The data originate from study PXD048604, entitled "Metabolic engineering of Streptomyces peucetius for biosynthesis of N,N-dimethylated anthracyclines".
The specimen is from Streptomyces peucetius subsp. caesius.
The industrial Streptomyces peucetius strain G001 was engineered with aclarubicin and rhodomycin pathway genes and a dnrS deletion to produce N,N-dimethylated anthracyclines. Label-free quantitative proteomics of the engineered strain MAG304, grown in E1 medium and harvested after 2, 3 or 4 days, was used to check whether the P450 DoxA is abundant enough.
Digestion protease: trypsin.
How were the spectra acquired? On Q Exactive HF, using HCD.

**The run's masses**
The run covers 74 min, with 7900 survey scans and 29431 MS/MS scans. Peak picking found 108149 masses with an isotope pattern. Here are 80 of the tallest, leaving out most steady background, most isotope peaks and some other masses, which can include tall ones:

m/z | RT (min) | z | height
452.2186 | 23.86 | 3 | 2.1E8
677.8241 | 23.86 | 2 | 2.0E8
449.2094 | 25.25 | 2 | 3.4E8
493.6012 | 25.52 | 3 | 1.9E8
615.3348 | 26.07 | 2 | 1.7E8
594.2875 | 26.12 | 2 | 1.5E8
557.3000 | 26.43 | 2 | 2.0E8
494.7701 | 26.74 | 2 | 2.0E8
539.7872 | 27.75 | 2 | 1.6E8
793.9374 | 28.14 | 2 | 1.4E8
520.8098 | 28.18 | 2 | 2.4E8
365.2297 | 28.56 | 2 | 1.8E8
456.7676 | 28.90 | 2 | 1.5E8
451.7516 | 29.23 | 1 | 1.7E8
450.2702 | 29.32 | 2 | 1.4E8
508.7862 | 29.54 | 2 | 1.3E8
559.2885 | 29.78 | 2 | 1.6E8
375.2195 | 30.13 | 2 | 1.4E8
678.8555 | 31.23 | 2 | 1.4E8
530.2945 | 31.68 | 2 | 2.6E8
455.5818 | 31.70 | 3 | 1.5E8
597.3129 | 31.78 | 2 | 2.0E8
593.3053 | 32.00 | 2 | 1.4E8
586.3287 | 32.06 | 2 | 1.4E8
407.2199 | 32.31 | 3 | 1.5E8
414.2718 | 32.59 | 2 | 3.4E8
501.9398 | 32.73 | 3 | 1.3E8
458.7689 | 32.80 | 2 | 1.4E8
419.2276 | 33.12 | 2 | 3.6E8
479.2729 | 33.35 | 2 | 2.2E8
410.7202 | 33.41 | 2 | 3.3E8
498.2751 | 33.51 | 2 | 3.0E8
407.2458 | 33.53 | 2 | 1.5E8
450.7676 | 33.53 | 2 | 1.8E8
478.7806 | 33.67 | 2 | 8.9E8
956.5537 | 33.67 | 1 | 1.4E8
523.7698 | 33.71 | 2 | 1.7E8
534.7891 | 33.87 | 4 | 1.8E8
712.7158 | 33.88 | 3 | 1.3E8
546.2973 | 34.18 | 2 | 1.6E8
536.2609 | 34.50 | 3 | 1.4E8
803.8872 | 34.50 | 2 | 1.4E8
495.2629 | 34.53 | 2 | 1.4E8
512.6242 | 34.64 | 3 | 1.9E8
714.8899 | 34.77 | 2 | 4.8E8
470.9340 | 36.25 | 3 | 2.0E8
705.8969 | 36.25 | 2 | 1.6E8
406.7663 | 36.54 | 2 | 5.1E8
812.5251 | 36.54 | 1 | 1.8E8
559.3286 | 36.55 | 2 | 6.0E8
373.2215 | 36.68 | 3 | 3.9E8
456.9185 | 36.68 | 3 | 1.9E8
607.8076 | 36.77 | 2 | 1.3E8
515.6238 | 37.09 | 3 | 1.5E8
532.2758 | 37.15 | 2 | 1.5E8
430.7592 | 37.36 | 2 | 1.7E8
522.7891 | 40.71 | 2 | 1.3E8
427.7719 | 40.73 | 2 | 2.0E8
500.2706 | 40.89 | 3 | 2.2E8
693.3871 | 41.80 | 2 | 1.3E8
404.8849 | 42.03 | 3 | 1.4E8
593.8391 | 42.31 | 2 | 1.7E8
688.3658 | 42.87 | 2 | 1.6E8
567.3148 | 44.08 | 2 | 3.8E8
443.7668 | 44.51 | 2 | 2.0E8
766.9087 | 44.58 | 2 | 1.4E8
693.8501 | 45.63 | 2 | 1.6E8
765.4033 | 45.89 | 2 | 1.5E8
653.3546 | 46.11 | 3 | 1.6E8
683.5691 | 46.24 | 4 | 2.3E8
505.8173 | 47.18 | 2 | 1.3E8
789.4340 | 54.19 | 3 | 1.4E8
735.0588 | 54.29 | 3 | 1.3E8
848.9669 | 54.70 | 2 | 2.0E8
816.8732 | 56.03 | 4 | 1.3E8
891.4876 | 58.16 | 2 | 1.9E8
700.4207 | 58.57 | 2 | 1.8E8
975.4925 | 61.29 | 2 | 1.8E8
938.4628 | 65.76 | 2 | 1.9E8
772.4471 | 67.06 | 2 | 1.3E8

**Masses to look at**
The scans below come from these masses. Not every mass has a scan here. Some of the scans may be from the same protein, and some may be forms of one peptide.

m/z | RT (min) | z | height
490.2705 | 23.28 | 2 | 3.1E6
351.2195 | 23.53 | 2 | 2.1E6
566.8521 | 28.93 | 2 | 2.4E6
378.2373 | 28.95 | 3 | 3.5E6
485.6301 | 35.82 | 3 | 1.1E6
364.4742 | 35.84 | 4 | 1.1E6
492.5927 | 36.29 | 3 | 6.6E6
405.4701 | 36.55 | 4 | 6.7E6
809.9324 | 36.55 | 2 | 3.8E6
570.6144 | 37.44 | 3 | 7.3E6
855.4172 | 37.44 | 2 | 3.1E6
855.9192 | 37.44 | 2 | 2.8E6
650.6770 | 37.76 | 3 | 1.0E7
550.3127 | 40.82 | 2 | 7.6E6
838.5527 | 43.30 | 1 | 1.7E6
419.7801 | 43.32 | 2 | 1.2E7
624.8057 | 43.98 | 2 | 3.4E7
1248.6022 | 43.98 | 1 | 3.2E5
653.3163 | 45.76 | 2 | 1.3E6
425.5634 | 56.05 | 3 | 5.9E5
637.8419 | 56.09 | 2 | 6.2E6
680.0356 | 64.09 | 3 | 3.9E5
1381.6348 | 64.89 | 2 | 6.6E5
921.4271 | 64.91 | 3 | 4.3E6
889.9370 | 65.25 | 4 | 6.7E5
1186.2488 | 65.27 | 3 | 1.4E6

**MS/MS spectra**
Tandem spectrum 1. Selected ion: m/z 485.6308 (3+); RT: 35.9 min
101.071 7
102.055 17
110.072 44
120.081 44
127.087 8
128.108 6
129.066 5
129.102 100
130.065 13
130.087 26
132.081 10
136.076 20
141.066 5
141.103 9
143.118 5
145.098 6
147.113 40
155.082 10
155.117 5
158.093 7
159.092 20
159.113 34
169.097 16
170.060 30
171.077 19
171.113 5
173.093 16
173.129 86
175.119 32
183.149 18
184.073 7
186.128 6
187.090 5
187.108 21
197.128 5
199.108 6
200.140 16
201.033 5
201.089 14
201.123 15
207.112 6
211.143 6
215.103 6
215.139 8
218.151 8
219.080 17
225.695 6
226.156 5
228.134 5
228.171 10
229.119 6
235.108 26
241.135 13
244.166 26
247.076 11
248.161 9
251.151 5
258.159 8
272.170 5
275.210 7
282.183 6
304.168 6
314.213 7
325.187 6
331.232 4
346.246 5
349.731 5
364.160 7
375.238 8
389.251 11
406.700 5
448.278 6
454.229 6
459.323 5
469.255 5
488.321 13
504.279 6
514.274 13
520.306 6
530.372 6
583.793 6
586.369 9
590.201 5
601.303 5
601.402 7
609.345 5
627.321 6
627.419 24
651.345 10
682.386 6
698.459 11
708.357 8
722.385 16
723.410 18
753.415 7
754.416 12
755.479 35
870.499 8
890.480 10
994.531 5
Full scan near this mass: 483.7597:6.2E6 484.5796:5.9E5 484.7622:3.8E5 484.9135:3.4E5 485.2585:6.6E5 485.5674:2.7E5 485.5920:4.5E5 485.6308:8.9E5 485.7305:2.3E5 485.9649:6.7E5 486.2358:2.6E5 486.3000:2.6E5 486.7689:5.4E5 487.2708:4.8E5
Rank 1: VKFPINEPAIAKK
Certainty: 0.50
Close rivals: VKFPINEPALAKK - 0.50
Leucine and isoleucine cannot be told apart here.
Peak annotations, assuming the first: {"147.11": "y1", "275.21": "y2", "346.25": "y3", "459.32": "y4", "530.37": "y5", "627.42": "y6", "314.21": "y6++", "870.50": "y8", "228.17": "b2", "375.24": "b3", "129.10": "y1-H2O", "130.09": "y1-NH3", "211.14": "b2-NH3", "228.13": "b4-NH3++", "682.39": "b6-NH3", "102.06": "immonium E", "120.08": "immonium F"}

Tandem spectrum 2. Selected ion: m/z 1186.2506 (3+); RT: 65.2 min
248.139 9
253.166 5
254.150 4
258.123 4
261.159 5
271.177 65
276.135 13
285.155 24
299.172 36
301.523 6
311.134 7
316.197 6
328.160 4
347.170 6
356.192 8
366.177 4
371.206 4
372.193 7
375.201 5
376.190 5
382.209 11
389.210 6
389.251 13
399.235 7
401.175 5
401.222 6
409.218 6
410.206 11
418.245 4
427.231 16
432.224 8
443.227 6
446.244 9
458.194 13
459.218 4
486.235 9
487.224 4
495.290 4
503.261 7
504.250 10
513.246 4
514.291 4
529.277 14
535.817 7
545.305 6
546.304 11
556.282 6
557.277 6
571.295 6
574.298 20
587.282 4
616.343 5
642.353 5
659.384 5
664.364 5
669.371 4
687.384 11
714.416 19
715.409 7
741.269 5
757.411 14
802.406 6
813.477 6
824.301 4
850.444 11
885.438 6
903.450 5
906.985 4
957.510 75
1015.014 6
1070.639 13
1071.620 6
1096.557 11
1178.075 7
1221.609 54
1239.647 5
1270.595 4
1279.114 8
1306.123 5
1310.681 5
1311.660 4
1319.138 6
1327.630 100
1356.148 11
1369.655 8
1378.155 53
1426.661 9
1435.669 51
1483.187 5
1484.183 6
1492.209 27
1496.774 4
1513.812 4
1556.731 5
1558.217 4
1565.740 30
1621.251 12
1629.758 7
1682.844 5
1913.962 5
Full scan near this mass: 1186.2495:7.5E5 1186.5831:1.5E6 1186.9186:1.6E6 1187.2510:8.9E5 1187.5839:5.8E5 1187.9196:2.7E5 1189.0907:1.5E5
Rank 1: AAGVQFLDTPDSYYDTLGEWAGETRVPVETLR
Certainty: 0.99
Close rivals: none
Peak annotations: {"389.25": "y3", "714.42": "y6", "813.48": "y7", "1070.64": "y9", "535.82": "y9++", "664.36": "y12++", "1513.81": "y13", "757.41": "y13++", "850.44": "y15++", "906.99": "y16++", "957.51": "y17++", "1015.01": "y18++", "1096.56": "y19++", "1178.08": "y20++", "1221.61": "y21++", "1279.11": "y22++", "1327.63": "y23++", "1378.16": "y24++", "1435.67": "y25++", "1492.21": "y26++", "1565.74": "y27++", "1629.76": "y28++", "299.17": "b4", "427.23": "b5", "574.30": "b6", "687.38": "b7", "802.41": "b8", "903.45": "b9", "271.18": "y2-NH3", "1239.65": "y11-NH3", "1310.68": "y12-NH3", "1496.77": "y13-NH3", "1682.84": "y15-NH3", "1270.60": "y22-NH3++", "1319.14": "y23-NH3++", "1369.66": "y24-NH3++", "1426.66": "y25-H2O++", "1483.19": "y26-H2O++", "1556.73": "y27-H2O++", "1621.25": "y28-NH3++", "409.22": "b5-H2O", "410.21": "b5-NH3", "556.28": "b6-H2O", "557.28": "b6-NH3", "669.37": "b7-H2O", "885.44": "b9-H2O", "399.24": "a5", "546.30": "a6", "659.38": "a7", "248.14": "int(QF-CO)", "258.12": "int(WA)", "261.16": "int(FL)", "276.14": "int(QF)", "285.16": "int(GVQ)", "356.19": "int(AGVQ)", "375.20": "int(VQF)", "376.19": "int(FLD)", "432.22": "int(GVQF)", "486.24": "int(LGEW)", "741.27": "int(PDSYYD)"}

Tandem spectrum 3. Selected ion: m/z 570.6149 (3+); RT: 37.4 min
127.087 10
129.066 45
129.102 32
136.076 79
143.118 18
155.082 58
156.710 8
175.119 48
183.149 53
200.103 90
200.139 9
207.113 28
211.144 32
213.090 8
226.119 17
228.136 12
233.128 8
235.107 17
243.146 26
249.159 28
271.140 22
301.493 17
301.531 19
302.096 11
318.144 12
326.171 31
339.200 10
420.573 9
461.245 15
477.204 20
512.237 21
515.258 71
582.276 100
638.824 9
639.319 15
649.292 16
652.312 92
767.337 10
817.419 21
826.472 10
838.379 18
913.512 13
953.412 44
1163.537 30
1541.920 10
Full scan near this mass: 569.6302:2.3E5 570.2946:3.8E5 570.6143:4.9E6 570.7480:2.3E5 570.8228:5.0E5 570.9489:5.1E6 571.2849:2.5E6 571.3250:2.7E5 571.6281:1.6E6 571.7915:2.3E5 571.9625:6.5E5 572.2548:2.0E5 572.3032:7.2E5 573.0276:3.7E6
Rank 1: AGAAYLPLDADHPQDR
Certainty: 0.99
Close rivals: none
Peak annotations: {"175.12": "y1", "515.26": "y4", "652.31": "y5", "767.34": "y6", "838.38": "y7", "953.41": "y8", "477.20": "y8++", "1163.54": "y10", "582.28": "y10++", "638.82": "y11++", "129.07": "b2", "200.10": "b3", "271.14": "b4", "318.14": "y5-NH3++", "243.15": "a4", "183.15": "int(LP-CO)", "207.11": "int(AY-CO)", "211.14": "int(LP)", "226.12": "int(PQ)", "235.11": "int(AY)", "302.10": "int(DAD)", "326.17": "int(PLD)", "512.24": "int(PLDAD)", "649.29": "int(PLDADH)", "136.08": "immonium Y"}

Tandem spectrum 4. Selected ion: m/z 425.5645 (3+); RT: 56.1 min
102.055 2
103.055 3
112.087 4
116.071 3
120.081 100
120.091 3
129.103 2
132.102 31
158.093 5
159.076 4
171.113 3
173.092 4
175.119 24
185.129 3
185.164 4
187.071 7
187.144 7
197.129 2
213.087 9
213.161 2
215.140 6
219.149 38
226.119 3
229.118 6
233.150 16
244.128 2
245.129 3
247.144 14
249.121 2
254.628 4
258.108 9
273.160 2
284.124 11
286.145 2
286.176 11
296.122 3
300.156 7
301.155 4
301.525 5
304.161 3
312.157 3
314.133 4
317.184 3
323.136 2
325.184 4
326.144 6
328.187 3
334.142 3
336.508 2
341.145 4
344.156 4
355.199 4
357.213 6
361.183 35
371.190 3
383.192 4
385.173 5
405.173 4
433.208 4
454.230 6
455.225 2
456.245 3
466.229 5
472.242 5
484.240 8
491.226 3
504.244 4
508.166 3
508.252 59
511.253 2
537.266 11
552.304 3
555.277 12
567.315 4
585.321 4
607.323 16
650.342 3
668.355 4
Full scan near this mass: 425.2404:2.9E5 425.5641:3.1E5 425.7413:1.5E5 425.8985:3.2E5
Rank 1: TPDAVALVFGER
Certainty: 0.99
Close rivals: none
Peak annotations: {"175.12": "y1", "304.16": "y2", "361.18": "y3", "508.25": "y4", "254.63": "y4++", "607.32": "y5", "314.13": "b3", "385.17": "b4", "484.24": "b5", "555.28": "b6", "668.36": "b7", "158.09": "y1-NH3", "344.16": "y3-NH3", "491.23": "y4-NH3", "296.12": "b3-H2O", "466.23": "b5-H2O", "537.27": "b6-H2O", "650.34": "b7-H2O", "171.11": "a2", "456.25": "a5", "159.08": "int(DA-CO)", "185.13": "int(AL)", "185.16": "int(LV-CO)", "187.07": "int(DA)", "213.09": "int(PD)", "213.16": "int(LV)", "219.15": "int(VF-CO)", "247.14": "int(VF)", "284.12": "int(PDA)", "334.14": "int(FGE)", "383.19": "int(PDAV)", "433.21": "int(VFGE)", "454.23": "int(PDAVA)", "567.32": "int(PDAVAL)", "102.06": "immonium E", "112.09": "immonium R-NH3", "120.08": "immonium F"}

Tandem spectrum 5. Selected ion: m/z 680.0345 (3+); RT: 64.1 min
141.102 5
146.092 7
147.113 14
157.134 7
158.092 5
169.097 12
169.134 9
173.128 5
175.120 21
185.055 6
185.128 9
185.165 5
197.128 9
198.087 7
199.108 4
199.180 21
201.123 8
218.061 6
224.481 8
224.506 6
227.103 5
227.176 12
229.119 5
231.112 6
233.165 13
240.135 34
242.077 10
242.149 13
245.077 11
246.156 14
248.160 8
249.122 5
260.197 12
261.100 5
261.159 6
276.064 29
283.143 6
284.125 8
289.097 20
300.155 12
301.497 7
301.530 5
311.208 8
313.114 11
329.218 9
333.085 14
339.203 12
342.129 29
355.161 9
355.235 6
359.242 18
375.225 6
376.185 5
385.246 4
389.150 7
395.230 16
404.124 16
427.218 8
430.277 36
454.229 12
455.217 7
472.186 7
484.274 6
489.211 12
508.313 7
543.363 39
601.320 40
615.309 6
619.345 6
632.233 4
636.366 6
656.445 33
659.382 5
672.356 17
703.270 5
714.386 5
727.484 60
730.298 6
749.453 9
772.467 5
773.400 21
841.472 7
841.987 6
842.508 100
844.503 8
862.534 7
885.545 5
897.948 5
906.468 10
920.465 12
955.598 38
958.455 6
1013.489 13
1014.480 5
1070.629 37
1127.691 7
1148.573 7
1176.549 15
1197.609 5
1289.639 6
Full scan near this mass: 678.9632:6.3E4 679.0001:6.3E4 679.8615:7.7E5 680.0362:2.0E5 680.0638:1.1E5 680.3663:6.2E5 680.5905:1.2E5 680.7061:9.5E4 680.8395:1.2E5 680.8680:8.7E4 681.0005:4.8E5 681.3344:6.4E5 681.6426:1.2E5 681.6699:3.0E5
Rank 1: ILVDRDEDGYLLQIFTK
Certainty: 0.90
Close rivals: none
Peak annotations: {"147.11": "y1", "248.16": "y2", "395.23": "y3", "508.31": "y4", "636.37": "y5", "749.45": "y6", "375.23": "y6++", "862.53": "y7", "906.47": "y15++", "227.18": "b2", "1013.49": "b9", "1176.55": "b10", "1289.64": "b11", "619.35": "y5-NH3", "897.95": "y15-NH3++", "199.18": "a2"}

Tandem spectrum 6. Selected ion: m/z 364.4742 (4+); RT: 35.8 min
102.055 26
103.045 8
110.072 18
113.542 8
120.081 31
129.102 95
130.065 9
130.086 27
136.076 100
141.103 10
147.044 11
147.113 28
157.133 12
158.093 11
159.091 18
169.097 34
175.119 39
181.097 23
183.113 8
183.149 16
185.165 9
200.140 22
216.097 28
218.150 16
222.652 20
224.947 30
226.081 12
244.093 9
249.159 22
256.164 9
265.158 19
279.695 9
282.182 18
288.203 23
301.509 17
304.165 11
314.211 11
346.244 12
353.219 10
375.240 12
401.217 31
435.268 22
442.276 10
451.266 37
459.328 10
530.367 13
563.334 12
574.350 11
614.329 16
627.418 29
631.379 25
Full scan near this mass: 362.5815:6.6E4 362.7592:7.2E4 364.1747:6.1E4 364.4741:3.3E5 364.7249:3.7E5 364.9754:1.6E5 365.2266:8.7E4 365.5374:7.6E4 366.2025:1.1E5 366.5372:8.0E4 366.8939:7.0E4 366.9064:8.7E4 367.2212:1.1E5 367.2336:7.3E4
Rank 1: VKFPINEPAIAKK
Certainty: 0.50
Close rivals: VKFPINEPALAKK - 0.50
Leucine and isoleucine cannot be told apart here.
Peak annotations, assuming the first: {"147.11": "y1", "346.24": "y3", "459.33": "y4", "530.37": "y5", "627.42": "y6", "314.21": "y6++", "375.24": "b3", "129.10": "y1-H2O", "130.09": "y1-NH3", "102.06": "immonium E", "120.08": "immonium F"}

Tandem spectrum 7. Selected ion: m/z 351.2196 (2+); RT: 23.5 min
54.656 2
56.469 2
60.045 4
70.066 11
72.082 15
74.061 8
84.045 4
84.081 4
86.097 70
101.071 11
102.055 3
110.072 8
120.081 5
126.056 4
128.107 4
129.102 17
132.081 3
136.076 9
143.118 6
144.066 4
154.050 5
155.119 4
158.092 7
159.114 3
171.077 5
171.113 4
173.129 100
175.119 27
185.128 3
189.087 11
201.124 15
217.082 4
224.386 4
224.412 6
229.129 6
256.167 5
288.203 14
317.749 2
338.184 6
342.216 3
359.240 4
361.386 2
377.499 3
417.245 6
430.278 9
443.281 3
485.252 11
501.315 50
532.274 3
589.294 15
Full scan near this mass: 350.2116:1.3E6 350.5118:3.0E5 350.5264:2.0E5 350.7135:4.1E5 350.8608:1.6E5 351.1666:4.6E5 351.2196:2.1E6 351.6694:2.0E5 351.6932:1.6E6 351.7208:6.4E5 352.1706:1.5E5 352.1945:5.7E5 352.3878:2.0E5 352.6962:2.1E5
Rank 1: TVAALAR
Certainty: 0.60
Close rivals: anything else - 0.40
Peak annotations: {"175.12": "y1", "359.24": "y3", "430.28": "y4", "501.32": "y5", "201.12": "b2", "158.09": "y1-NH3", "229.13": "y2-NH3", "74.06": "a1", "173.13": "a2", "342.22": "prec-H2O++", "143.12": "int(VA-CO)", "171.11": "int(VA)", "185.13": "int(AL)", "256.17": "int(AAL)", "72.08": "immonium V", "86.10": "immonium L/I"}

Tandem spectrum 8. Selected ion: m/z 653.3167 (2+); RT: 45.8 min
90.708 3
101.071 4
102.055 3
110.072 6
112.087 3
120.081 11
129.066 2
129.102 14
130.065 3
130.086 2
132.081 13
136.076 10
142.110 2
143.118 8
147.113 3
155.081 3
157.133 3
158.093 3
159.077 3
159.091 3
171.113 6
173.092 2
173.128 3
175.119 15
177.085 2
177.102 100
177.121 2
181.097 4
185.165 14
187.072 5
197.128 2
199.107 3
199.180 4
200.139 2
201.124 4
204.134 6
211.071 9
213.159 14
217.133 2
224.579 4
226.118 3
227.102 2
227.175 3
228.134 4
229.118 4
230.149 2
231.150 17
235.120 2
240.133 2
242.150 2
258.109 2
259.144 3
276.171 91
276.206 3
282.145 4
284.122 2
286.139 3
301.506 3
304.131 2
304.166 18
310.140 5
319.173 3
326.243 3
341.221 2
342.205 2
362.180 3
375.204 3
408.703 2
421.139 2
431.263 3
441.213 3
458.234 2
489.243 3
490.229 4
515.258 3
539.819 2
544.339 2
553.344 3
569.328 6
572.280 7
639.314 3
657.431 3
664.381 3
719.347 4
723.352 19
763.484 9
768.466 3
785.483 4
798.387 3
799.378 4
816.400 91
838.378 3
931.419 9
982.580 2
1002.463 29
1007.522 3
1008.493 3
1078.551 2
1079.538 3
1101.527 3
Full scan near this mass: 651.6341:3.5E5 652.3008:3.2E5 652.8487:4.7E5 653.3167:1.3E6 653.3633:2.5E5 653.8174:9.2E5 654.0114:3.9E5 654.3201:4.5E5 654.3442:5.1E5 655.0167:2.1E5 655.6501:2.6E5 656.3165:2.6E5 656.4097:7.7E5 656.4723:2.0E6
Rank 1: [+57.0215]-FVADPFGGPGER
Certainty: 0.90
Close rivals: none
Peak annotations: {"175.12": "y1", "458.23": "y4", "515.26": "y5", "572.28": "y6", "719.35": "y7", "816.40": "y8", "408.70": "y8++", "931.42": "y9", "1101.53": "y11", "304.17": "b2", "375.20": "b3", "490.23": "b4", "1002.46": "b10", "158.09": "y1-NH3", "441.21": "y4-NH3", "798.39": "y8-H2O", "799.38": "y8-NH3", "177.10": "a1", "276.17": "a2", "143.12": "int(VA-CO)", "155.08": "int(GP)", "159.08": "int(AD-CO)", "171.11": "int(VA)", "187.07": "int(AD)", "284.12": "int(ADP)", "286.14": "int(VAD)", "102.06": "immonium E", "112.09": "immonium R-NH3", "120.08": "immonium F"}

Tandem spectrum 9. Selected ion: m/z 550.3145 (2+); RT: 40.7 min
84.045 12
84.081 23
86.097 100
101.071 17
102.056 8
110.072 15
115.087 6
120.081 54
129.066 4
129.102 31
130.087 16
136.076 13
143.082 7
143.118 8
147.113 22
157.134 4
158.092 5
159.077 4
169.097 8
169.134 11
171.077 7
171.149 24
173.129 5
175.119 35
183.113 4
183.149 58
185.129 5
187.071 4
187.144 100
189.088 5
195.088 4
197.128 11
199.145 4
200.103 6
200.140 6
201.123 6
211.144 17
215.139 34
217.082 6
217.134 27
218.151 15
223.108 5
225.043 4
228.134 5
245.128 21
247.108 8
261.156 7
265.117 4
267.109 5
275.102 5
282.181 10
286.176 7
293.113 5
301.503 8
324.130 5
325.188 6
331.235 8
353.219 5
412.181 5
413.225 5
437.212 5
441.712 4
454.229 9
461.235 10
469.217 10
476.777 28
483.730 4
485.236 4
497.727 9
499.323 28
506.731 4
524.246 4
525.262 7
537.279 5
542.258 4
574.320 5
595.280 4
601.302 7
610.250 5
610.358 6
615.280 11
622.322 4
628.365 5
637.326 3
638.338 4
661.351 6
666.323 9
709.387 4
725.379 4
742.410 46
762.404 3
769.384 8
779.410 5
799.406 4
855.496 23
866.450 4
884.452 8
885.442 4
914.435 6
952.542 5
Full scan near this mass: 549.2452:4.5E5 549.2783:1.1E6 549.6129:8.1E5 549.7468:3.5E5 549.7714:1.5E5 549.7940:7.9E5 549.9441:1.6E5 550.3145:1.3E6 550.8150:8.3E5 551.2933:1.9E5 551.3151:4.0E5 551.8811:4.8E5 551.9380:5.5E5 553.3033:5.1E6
Rank 1: FPINEPAIAK
Certainty: 0.50
Close rivals: FPINEPALAK - 0.50
Leucine and isoleucine cannot be told apart here.
Peak annotations, assuming the first: {"147.11": "y1", "218.15": "y2", "331.24": "y3", "499.32": "y5", "628.37": "y6", "742.41": "y7", "855.50": "y8", "952.54": "y9", "476.78": "y9++", "245.13": "b2", "601.30": "b5", "769.38": "b7", "129.10": "y1-H2O", "130.09": "y1-NH3", "200.14": "y2-H2O", "201.12": "y2-NH3", "610.36": "y6-H2O", "725.38": "y7-NH3", "217.13": "a2", "282.18": "int(PAI)", "325.19": "int(PIN)", "353.22": "int(PAIA)", "412.18": "int(NEPA)", "454.23": "int(PINE)", "622.32": "int(PINEPA)", "84.05": "immonium E-H2O", "84.08": "immonium K-NH3", "86.10": "immonium L/I", "102.06": "immonium E", "120.08": "immonium F"}
Likely co-fragmented peptide: TLAASLGHELS, 2+, precursor 549.79. Ions: b2 215.14, b3 286.18, y4 485.24, y5 542.26, y9 884.45

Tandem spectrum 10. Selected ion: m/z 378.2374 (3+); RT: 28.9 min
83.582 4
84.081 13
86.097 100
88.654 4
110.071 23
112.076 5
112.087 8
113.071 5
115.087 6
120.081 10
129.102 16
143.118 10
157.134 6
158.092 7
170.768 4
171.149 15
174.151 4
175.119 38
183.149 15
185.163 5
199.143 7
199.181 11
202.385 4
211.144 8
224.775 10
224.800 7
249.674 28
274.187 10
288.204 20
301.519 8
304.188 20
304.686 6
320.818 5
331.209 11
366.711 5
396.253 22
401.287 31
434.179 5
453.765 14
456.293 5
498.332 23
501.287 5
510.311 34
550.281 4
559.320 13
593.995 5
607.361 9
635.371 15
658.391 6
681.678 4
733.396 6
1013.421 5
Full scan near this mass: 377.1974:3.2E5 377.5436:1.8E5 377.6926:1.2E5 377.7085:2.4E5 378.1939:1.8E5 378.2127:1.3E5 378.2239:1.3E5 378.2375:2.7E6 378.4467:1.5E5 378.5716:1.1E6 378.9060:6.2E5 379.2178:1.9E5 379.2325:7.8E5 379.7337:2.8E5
Rank 1: LLDRHPLLR
Certainty: 0.99
Close rivals: none
Peak annotations: {"175.12": "y1", "288.20": "y2", "401.29": "y3", "249.67": "y4++", "396.25": "y6++", "453.77": "y7++", "510.31": "y8++", "635.37": "b5", "366.71": "b6++", "158.09": "y1-NH3", "199.18": "a2", "183.15": "int(PL-CO)", "211.14": "int(PL)", "86.10": "immonium L/I", "110.07": "immonium H", "112.09": "immonium R-NH3"}

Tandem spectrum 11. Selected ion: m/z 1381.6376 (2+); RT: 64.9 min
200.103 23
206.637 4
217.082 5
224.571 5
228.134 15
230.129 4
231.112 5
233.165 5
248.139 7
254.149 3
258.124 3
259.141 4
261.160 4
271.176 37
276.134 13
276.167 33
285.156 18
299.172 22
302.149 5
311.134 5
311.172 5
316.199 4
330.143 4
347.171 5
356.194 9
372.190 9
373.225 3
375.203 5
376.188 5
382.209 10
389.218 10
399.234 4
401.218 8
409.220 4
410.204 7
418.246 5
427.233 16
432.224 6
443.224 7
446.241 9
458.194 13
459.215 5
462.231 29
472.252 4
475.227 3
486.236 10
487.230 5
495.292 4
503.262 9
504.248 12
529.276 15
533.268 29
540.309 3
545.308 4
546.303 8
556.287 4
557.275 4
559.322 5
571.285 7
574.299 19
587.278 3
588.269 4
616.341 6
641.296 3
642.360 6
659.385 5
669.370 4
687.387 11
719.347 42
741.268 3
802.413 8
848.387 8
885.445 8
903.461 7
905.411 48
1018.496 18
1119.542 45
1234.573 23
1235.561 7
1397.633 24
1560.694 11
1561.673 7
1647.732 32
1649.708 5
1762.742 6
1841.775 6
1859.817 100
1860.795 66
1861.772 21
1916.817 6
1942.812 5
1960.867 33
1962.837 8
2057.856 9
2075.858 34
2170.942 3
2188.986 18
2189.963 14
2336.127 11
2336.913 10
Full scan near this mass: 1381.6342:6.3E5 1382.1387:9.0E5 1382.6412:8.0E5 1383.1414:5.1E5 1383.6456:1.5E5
Compared with scan 2, the neutral mass is about 794.47 Da lighter. Shared peaks include that scan's b4, b5, b6, b7, b8 and b9. Moved by the same mass: that scan's y9 to 276.17 (y2 here), y13 to 719.35 (y6 here).
Rank 1: AAGVQFLDTPDSYYDTLGEWAGETR
Certainty: 0.99
Close rivals: none
Peak annotations: {"276.17": "y2", "462.23": "y4", "533.27": "y5", "719.35": "y6", "848.39": "y7", "905.41": "y8", "1018.50": "y9", "1119.54": "y10", "1234.57": "y11", "1397.63": "y12", "1560.69": "y13", "1647.73": "y14", "1762.74": "y15", "1859.82": "y16", "1960.87": "y17", "2188.99": "y19", "200.10": "b3", "299.17": "b4", "427.23": "b5", "574.30": "b6", "687.39": "b7", "802.41": "b8", "903.46": "b9", "259.14": "y2-NH3", "2057.86": "y18-H2O", "2170.94": "y19-H2O", "409.22": "b5-H2O", "410.20": "b5-NH3", "556.29": "b6-H2O", "557.28": "b6-NH3", "669.37": "b7-H2O", "885.45": "b9-H2O", "271.18": "a4", "399.23": "a5", "546.30": "a6", "659.39": "a7", "217.08": "int(DT)", "228.13": "int(VQ)", "230.13": "int(WA-CO)", "233.17": "int(FL-CO)", "248.14": "int(QF-CO)", "258.12": "int(WA)", "261.16": "int(FL)", "276.13": "int(QF)", "285.16": "int(GVQ)", "356.19": "int(AGVQ)", "375.20": "int(VQF)", "376.19": "int(FLD)", "389.22": "int(QFL)", "432.22": "int(GVQF)", "486.24": "int(LGEW)", "504.25": "int(QFLD)", "741.27": "int(PDSYYD)"}

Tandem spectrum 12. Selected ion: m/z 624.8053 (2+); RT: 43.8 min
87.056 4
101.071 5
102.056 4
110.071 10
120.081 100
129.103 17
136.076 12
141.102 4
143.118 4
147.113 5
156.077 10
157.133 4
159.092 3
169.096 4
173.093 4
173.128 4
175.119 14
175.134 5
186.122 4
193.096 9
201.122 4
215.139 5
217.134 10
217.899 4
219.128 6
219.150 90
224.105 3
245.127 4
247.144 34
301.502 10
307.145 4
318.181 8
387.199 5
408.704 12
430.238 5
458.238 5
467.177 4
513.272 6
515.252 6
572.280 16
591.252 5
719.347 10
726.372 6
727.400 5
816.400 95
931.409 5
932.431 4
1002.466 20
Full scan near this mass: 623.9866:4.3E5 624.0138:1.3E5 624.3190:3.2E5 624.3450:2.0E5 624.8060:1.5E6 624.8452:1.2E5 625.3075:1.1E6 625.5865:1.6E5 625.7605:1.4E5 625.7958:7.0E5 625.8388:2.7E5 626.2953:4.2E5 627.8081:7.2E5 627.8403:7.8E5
Relative to scan 8, this peptide measures about 57.02 Da lighter. Shared peaks include that scan's y1, y4, y5, y6, y7, y8 and y8++. Shifted by that mass: scan 8's b2 to 247.14, b3 to 318.18.
Rank 1: FVADPFGGPGER
Certainty: 0.99
Close rivals: none
Peak annotations: {"175.12": "y1", "458.24": "y4", "515.25": "y5", "572.28": "y6", "719.35": "y7", "816.40": "y8", "408.70": "y8++", "1002.47": "y10", "247.14": "b2", "318.18": "b3", "219.15": "a2", "217.13": "int(PF-CO)", "245.13": "int(PF)", "102.06": "immonium E", "120.08": "immonium F"}

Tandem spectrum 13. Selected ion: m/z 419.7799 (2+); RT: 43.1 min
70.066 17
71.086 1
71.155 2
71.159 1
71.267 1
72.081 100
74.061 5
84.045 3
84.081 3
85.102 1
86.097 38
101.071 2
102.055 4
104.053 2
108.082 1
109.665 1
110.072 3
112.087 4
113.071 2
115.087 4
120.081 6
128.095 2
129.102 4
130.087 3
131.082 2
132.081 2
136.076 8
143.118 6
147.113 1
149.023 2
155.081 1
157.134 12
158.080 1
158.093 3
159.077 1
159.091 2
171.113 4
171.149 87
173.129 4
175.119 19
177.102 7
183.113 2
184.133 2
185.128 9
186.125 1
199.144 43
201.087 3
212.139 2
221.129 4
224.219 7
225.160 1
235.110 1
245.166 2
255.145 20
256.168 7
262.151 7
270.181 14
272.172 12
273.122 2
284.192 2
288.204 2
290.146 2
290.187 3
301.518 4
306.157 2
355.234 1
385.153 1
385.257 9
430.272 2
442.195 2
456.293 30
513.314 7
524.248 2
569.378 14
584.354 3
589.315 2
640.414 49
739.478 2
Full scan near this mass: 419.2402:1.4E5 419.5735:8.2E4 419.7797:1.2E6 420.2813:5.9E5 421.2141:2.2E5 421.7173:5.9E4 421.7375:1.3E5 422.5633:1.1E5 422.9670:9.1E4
Rank 1: VVALALPR
Certainty: 0.99
Close rivals: none
Peak annotations: {"175.12": "y1", "272.17": "y2", "385.26": "y3", "456.29": "y4", "569.38": "y5", "640.41": "y6", "739.48": "y7", "199.14": "b2", "270.18": "b3", "158.09": "y1-NH3", "255.15": "y2-NH3", "171.15": "a2", "143.12": "int(VA-CO)", "157.13": "int(AL-CO)", "171.11": "int(VA)", "185.13": "int(AL)", "355.23": "int(VALA)", "70.07": "immonium P", "72.08": "immonium V", "86.10": "immonium L/I", "112.09": "immonium R-NH3"}

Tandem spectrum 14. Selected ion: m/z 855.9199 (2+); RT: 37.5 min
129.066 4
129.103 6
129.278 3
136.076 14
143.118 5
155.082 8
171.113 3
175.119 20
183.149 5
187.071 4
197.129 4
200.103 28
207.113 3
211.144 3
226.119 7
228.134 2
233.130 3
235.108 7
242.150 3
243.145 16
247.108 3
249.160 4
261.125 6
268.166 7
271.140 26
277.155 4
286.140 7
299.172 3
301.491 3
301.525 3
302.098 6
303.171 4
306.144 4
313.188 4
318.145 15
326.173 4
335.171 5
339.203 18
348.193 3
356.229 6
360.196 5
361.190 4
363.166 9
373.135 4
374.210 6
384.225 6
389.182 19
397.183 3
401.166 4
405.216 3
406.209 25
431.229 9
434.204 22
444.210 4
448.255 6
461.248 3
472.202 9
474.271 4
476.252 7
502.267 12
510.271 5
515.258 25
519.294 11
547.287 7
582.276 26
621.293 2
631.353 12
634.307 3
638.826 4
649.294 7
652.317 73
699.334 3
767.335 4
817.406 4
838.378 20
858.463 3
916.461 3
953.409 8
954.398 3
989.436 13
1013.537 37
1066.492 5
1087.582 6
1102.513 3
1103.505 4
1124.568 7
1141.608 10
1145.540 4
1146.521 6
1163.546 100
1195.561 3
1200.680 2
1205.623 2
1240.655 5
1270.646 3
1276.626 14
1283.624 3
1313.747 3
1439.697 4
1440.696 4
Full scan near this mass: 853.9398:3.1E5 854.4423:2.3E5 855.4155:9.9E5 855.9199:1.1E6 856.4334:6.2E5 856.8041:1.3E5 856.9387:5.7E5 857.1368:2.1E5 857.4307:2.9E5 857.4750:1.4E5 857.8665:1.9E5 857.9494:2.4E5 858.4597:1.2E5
Rank 1: AGAAYLPLDADHPQDR at M+1
Certainty: 0.99
Close rivals: none
Peak annotations: {"175.12": "y1", "515.26": "y4", "652.32": "y5", "838.38": "y7", "953.41": "y8", "1066.49": "y9", "1163.55": "y10", "582.28": "y10++", "1276.63": "y11", "1439.70": "y12", "129.07": "b2", "200.10": "b3", "271.14": "b4", "434.20": "b5", "547.29": "b6", "634.31": "y5-H2O", "1145.54": "y10-H2O", "1146.52": "y10-NH3", "243.15": "a4", "406.21": "a5", "519.29": "a6", "183.15": "int(LP-CO)", "187.07": "int(DA)", "207.11": "int(AY-CO)", "211.14": "int(LP)", "226.12": "int(PQ)", "235.11": "int(AY)", "249.16": "int(YL-CO)", "277.16": "int(YL)", "302.10": "int(DAD)", "306.14": "int(AAY)", "326.17": "int(PLD)", "348.19": "int(AYL)", "363.17": "int(GAAY)", "374.21": "int(YLP)", "649.29": "int(PLDADH)", "136.08": "immonium Y", "1440.70": "y12 13C"}

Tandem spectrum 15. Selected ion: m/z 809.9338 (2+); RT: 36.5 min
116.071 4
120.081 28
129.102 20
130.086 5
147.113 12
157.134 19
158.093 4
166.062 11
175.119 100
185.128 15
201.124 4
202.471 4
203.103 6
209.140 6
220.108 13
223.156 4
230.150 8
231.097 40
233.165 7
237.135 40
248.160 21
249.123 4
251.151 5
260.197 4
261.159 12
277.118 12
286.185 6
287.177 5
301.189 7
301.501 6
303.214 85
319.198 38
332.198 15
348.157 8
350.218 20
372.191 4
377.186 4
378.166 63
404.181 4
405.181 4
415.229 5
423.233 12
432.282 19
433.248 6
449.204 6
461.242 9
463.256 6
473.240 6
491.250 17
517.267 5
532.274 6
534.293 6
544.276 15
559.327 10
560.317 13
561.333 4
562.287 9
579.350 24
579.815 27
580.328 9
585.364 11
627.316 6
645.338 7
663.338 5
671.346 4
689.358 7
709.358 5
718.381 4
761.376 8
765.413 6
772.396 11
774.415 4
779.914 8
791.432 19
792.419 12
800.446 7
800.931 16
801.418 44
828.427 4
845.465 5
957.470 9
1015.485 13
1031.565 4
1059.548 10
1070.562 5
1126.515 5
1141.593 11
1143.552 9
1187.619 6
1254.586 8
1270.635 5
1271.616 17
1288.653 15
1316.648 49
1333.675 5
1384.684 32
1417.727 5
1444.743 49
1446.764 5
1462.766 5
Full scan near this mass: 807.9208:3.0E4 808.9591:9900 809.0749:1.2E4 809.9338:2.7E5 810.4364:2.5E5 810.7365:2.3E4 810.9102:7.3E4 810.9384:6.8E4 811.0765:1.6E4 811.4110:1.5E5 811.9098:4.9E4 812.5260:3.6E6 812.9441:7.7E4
Rank 1: ALFEAIEREQEKR
Certainty: 0.99
Close rivals: none
Peak annotations: {"175.12": "y1", "303.21": "y2", "560.32": "y4", "689.36": "y5", "845.47": "y6", "423.23": "y6++", "579.82": "y9++", "185.13": "b2", "332.20": "b3", "461.24": "b4", "532.27": "b5", "1059.55": "b9", "1316.65": "b11", "1444.74": "b12", "158.09": "y1-NH3", "286.19": "y2-NH3", "415.23": "y3-NH3", "671.35": "y5-H2O", "828.43": "y6-NH3", "957.47": "y7-NH3", "1070.56": "y8-NH3", "1141.59": "y9-NH3", "1270.64": "y10-NH3", "709.36": "y11-NH3++", "765.41": "y12-H2O++", "157.13": "a2", "433.25": "a4", "1288.65": "a11", "800.93": "prec-H2O++", "801.42": "prec-NH3++", "233.17": "int(LF-CO)", "249.12": "int(FE-CO)", "261.16": "int(LF)", "277.12": "int(FE)", "348.16": "int(FEA)", "120.08": "immonium F"}

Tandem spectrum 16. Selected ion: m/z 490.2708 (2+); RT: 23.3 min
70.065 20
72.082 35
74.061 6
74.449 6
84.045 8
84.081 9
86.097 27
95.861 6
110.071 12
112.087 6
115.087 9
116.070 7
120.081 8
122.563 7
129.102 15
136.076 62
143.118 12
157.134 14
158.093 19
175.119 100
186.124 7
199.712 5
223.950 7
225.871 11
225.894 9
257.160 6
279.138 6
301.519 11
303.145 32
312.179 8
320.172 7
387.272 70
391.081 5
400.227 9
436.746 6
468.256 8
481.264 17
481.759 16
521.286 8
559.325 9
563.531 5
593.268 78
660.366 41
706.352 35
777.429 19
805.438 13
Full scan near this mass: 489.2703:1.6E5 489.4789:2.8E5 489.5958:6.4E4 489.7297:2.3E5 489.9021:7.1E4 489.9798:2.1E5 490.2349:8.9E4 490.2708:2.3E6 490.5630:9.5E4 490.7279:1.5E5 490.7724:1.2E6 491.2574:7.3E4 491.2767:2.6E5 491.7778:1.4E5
Rank 1: YRTGDLVR
Certainty: 0.98
Close rivals: none
Peak annotations: {"175.12": "y1", "387.27": "y3", "559.33": "y5", "660.37": "y6", "320.17": "b2", "593.27": "b5", "706.35": "b6", "158.09": "y1-NH3", "257.16": "y2-NH3", "400.23": "y7-NH3++", "303.15": "b2-NH3", "481.26": "prec-H2O++", "481.76": "prec-NH3++", "72.08": "immonium V", "74.06": "immonium T", "86.10": "immonium L/I", "112.09": "immonium R-NH3", "136.08": "immonium Y"}

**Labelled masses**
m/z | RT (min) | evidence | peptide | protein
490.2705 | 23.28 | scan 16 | YRTGDLVR | Amino acid adenylation domain-containing protein (A0ABY6IFC3)
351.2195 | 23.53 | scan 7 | TVAALAR (uncertain) | Amino acid adenylation domain-containing protein (A0ABY6IFC3), if the peptide is right
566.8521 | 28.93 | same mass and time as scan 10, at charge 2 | LLDRHPLLR | Amino acid adenylation domain-containing protein (A0ABY6IFC3)
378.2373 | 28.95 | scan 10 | LLDRHPLLR | Amino acid adenylation domain-containing protein (A0ABY6IFC3)
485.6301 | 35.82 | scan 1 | VKFPINEPAIAKK (I or L uncertain) | hppD
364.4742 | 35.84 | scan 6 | VKFPINEPAIAKK (I or L uncertain) | hppD
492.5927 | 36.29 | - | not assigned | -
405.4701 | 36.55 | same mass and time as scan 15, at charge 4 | ALFEAIEREQEKR | hppD
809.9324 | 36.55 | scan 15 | ALFEAIEREQEKR | hppD
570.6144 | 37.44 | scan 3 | AGAAYLPLDADHPQDR | Amino acid adenylation domain-containing protein (A0ABY6IFC3)
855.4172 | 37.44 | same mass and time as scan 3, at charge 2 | AGAAYLPLDADHPQDR | Amino acid adenylation domain-containing protein (A0ABY6IFC3)
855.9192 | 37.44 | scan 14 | AGAAYLPLDADHPQDR at M+1 | Amino acid adenylation domain-containing protein (A0ABY6IFC3)
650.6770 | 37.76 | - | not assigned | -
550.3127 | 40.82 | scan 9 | FPINEPAIAK (I or L uncertain) | hppD
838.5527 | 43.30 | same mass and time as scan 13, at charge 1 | VVALALPR | Amino acid adenylation domain-containing protein (A0ABY6IFC3)
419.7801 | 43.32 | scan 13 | VVALALPR | Amino acid adenylation domain-containing protein (A0ABY6IFC3)
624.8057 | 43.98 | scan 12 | FVADPFGGPGER | Amino acid adenylation domain-containing protein (A0ABY6IFC3)
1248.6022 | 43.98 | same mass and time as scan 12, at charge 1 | FVADPFGGPGER | Amino acid adenylation domain-containing protein (A0ABY6IFC3)
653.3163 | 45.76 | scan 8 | [+57.0215]-FVADPFGGPGER | Amino acid adenylation domain-containing protein (A0ABY6IFC3)
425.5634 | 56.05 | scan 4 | TPDAVALVFGER | Amino acid adenylation domain-containing protein (A0ABY6IFC3)
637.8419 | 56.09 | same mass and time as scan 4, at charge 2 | TPDAVALVFGER | Amino acid adenylation domain-containing protein (A0ABY6IFC3)
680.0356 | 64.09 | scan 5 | ILVDRDEDGYLLQIFTK | hppD
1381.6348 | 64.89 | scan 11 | AAGVQFLDTPDSYYDTLGEWAGETR | hppD
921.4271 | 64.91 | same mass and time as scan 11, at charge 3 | AAGVQFLDTPDSYYDTLGEWAGETR | hppD
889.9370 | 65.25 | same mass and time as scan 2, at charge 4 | AAGVQFLDTPDSYYDTLGEWAGETRVPVETLR | hppD
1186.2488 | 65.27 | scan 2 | AAGVQFLDTPDSYYDTLGEWAGETRVPVETLR | hppD

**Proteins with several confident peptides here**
- Scans 1, 2, 5, 6, 9, 11 and 15: 6 peptides of 4-hydroxyphenylpyruvate dioxygenase (hppD, A0ABY6I8Q6). These scans cover residues 240-252, 287-318, 322-338 and 366-378 of its 381 residues.
- Scans 3, 4, 8, 10, 12, 13, 14 and 16: 6 peptides of Amino acid adenylation domain-containing protein (OGH68_30815, A0ABY6IFC3). These scans cover residues 532-547, 1103-1111, 1866-1877, 1879-1886, 2642-2653 and 2681-2688 of its 4747 residues. Scan 7 may belong here too.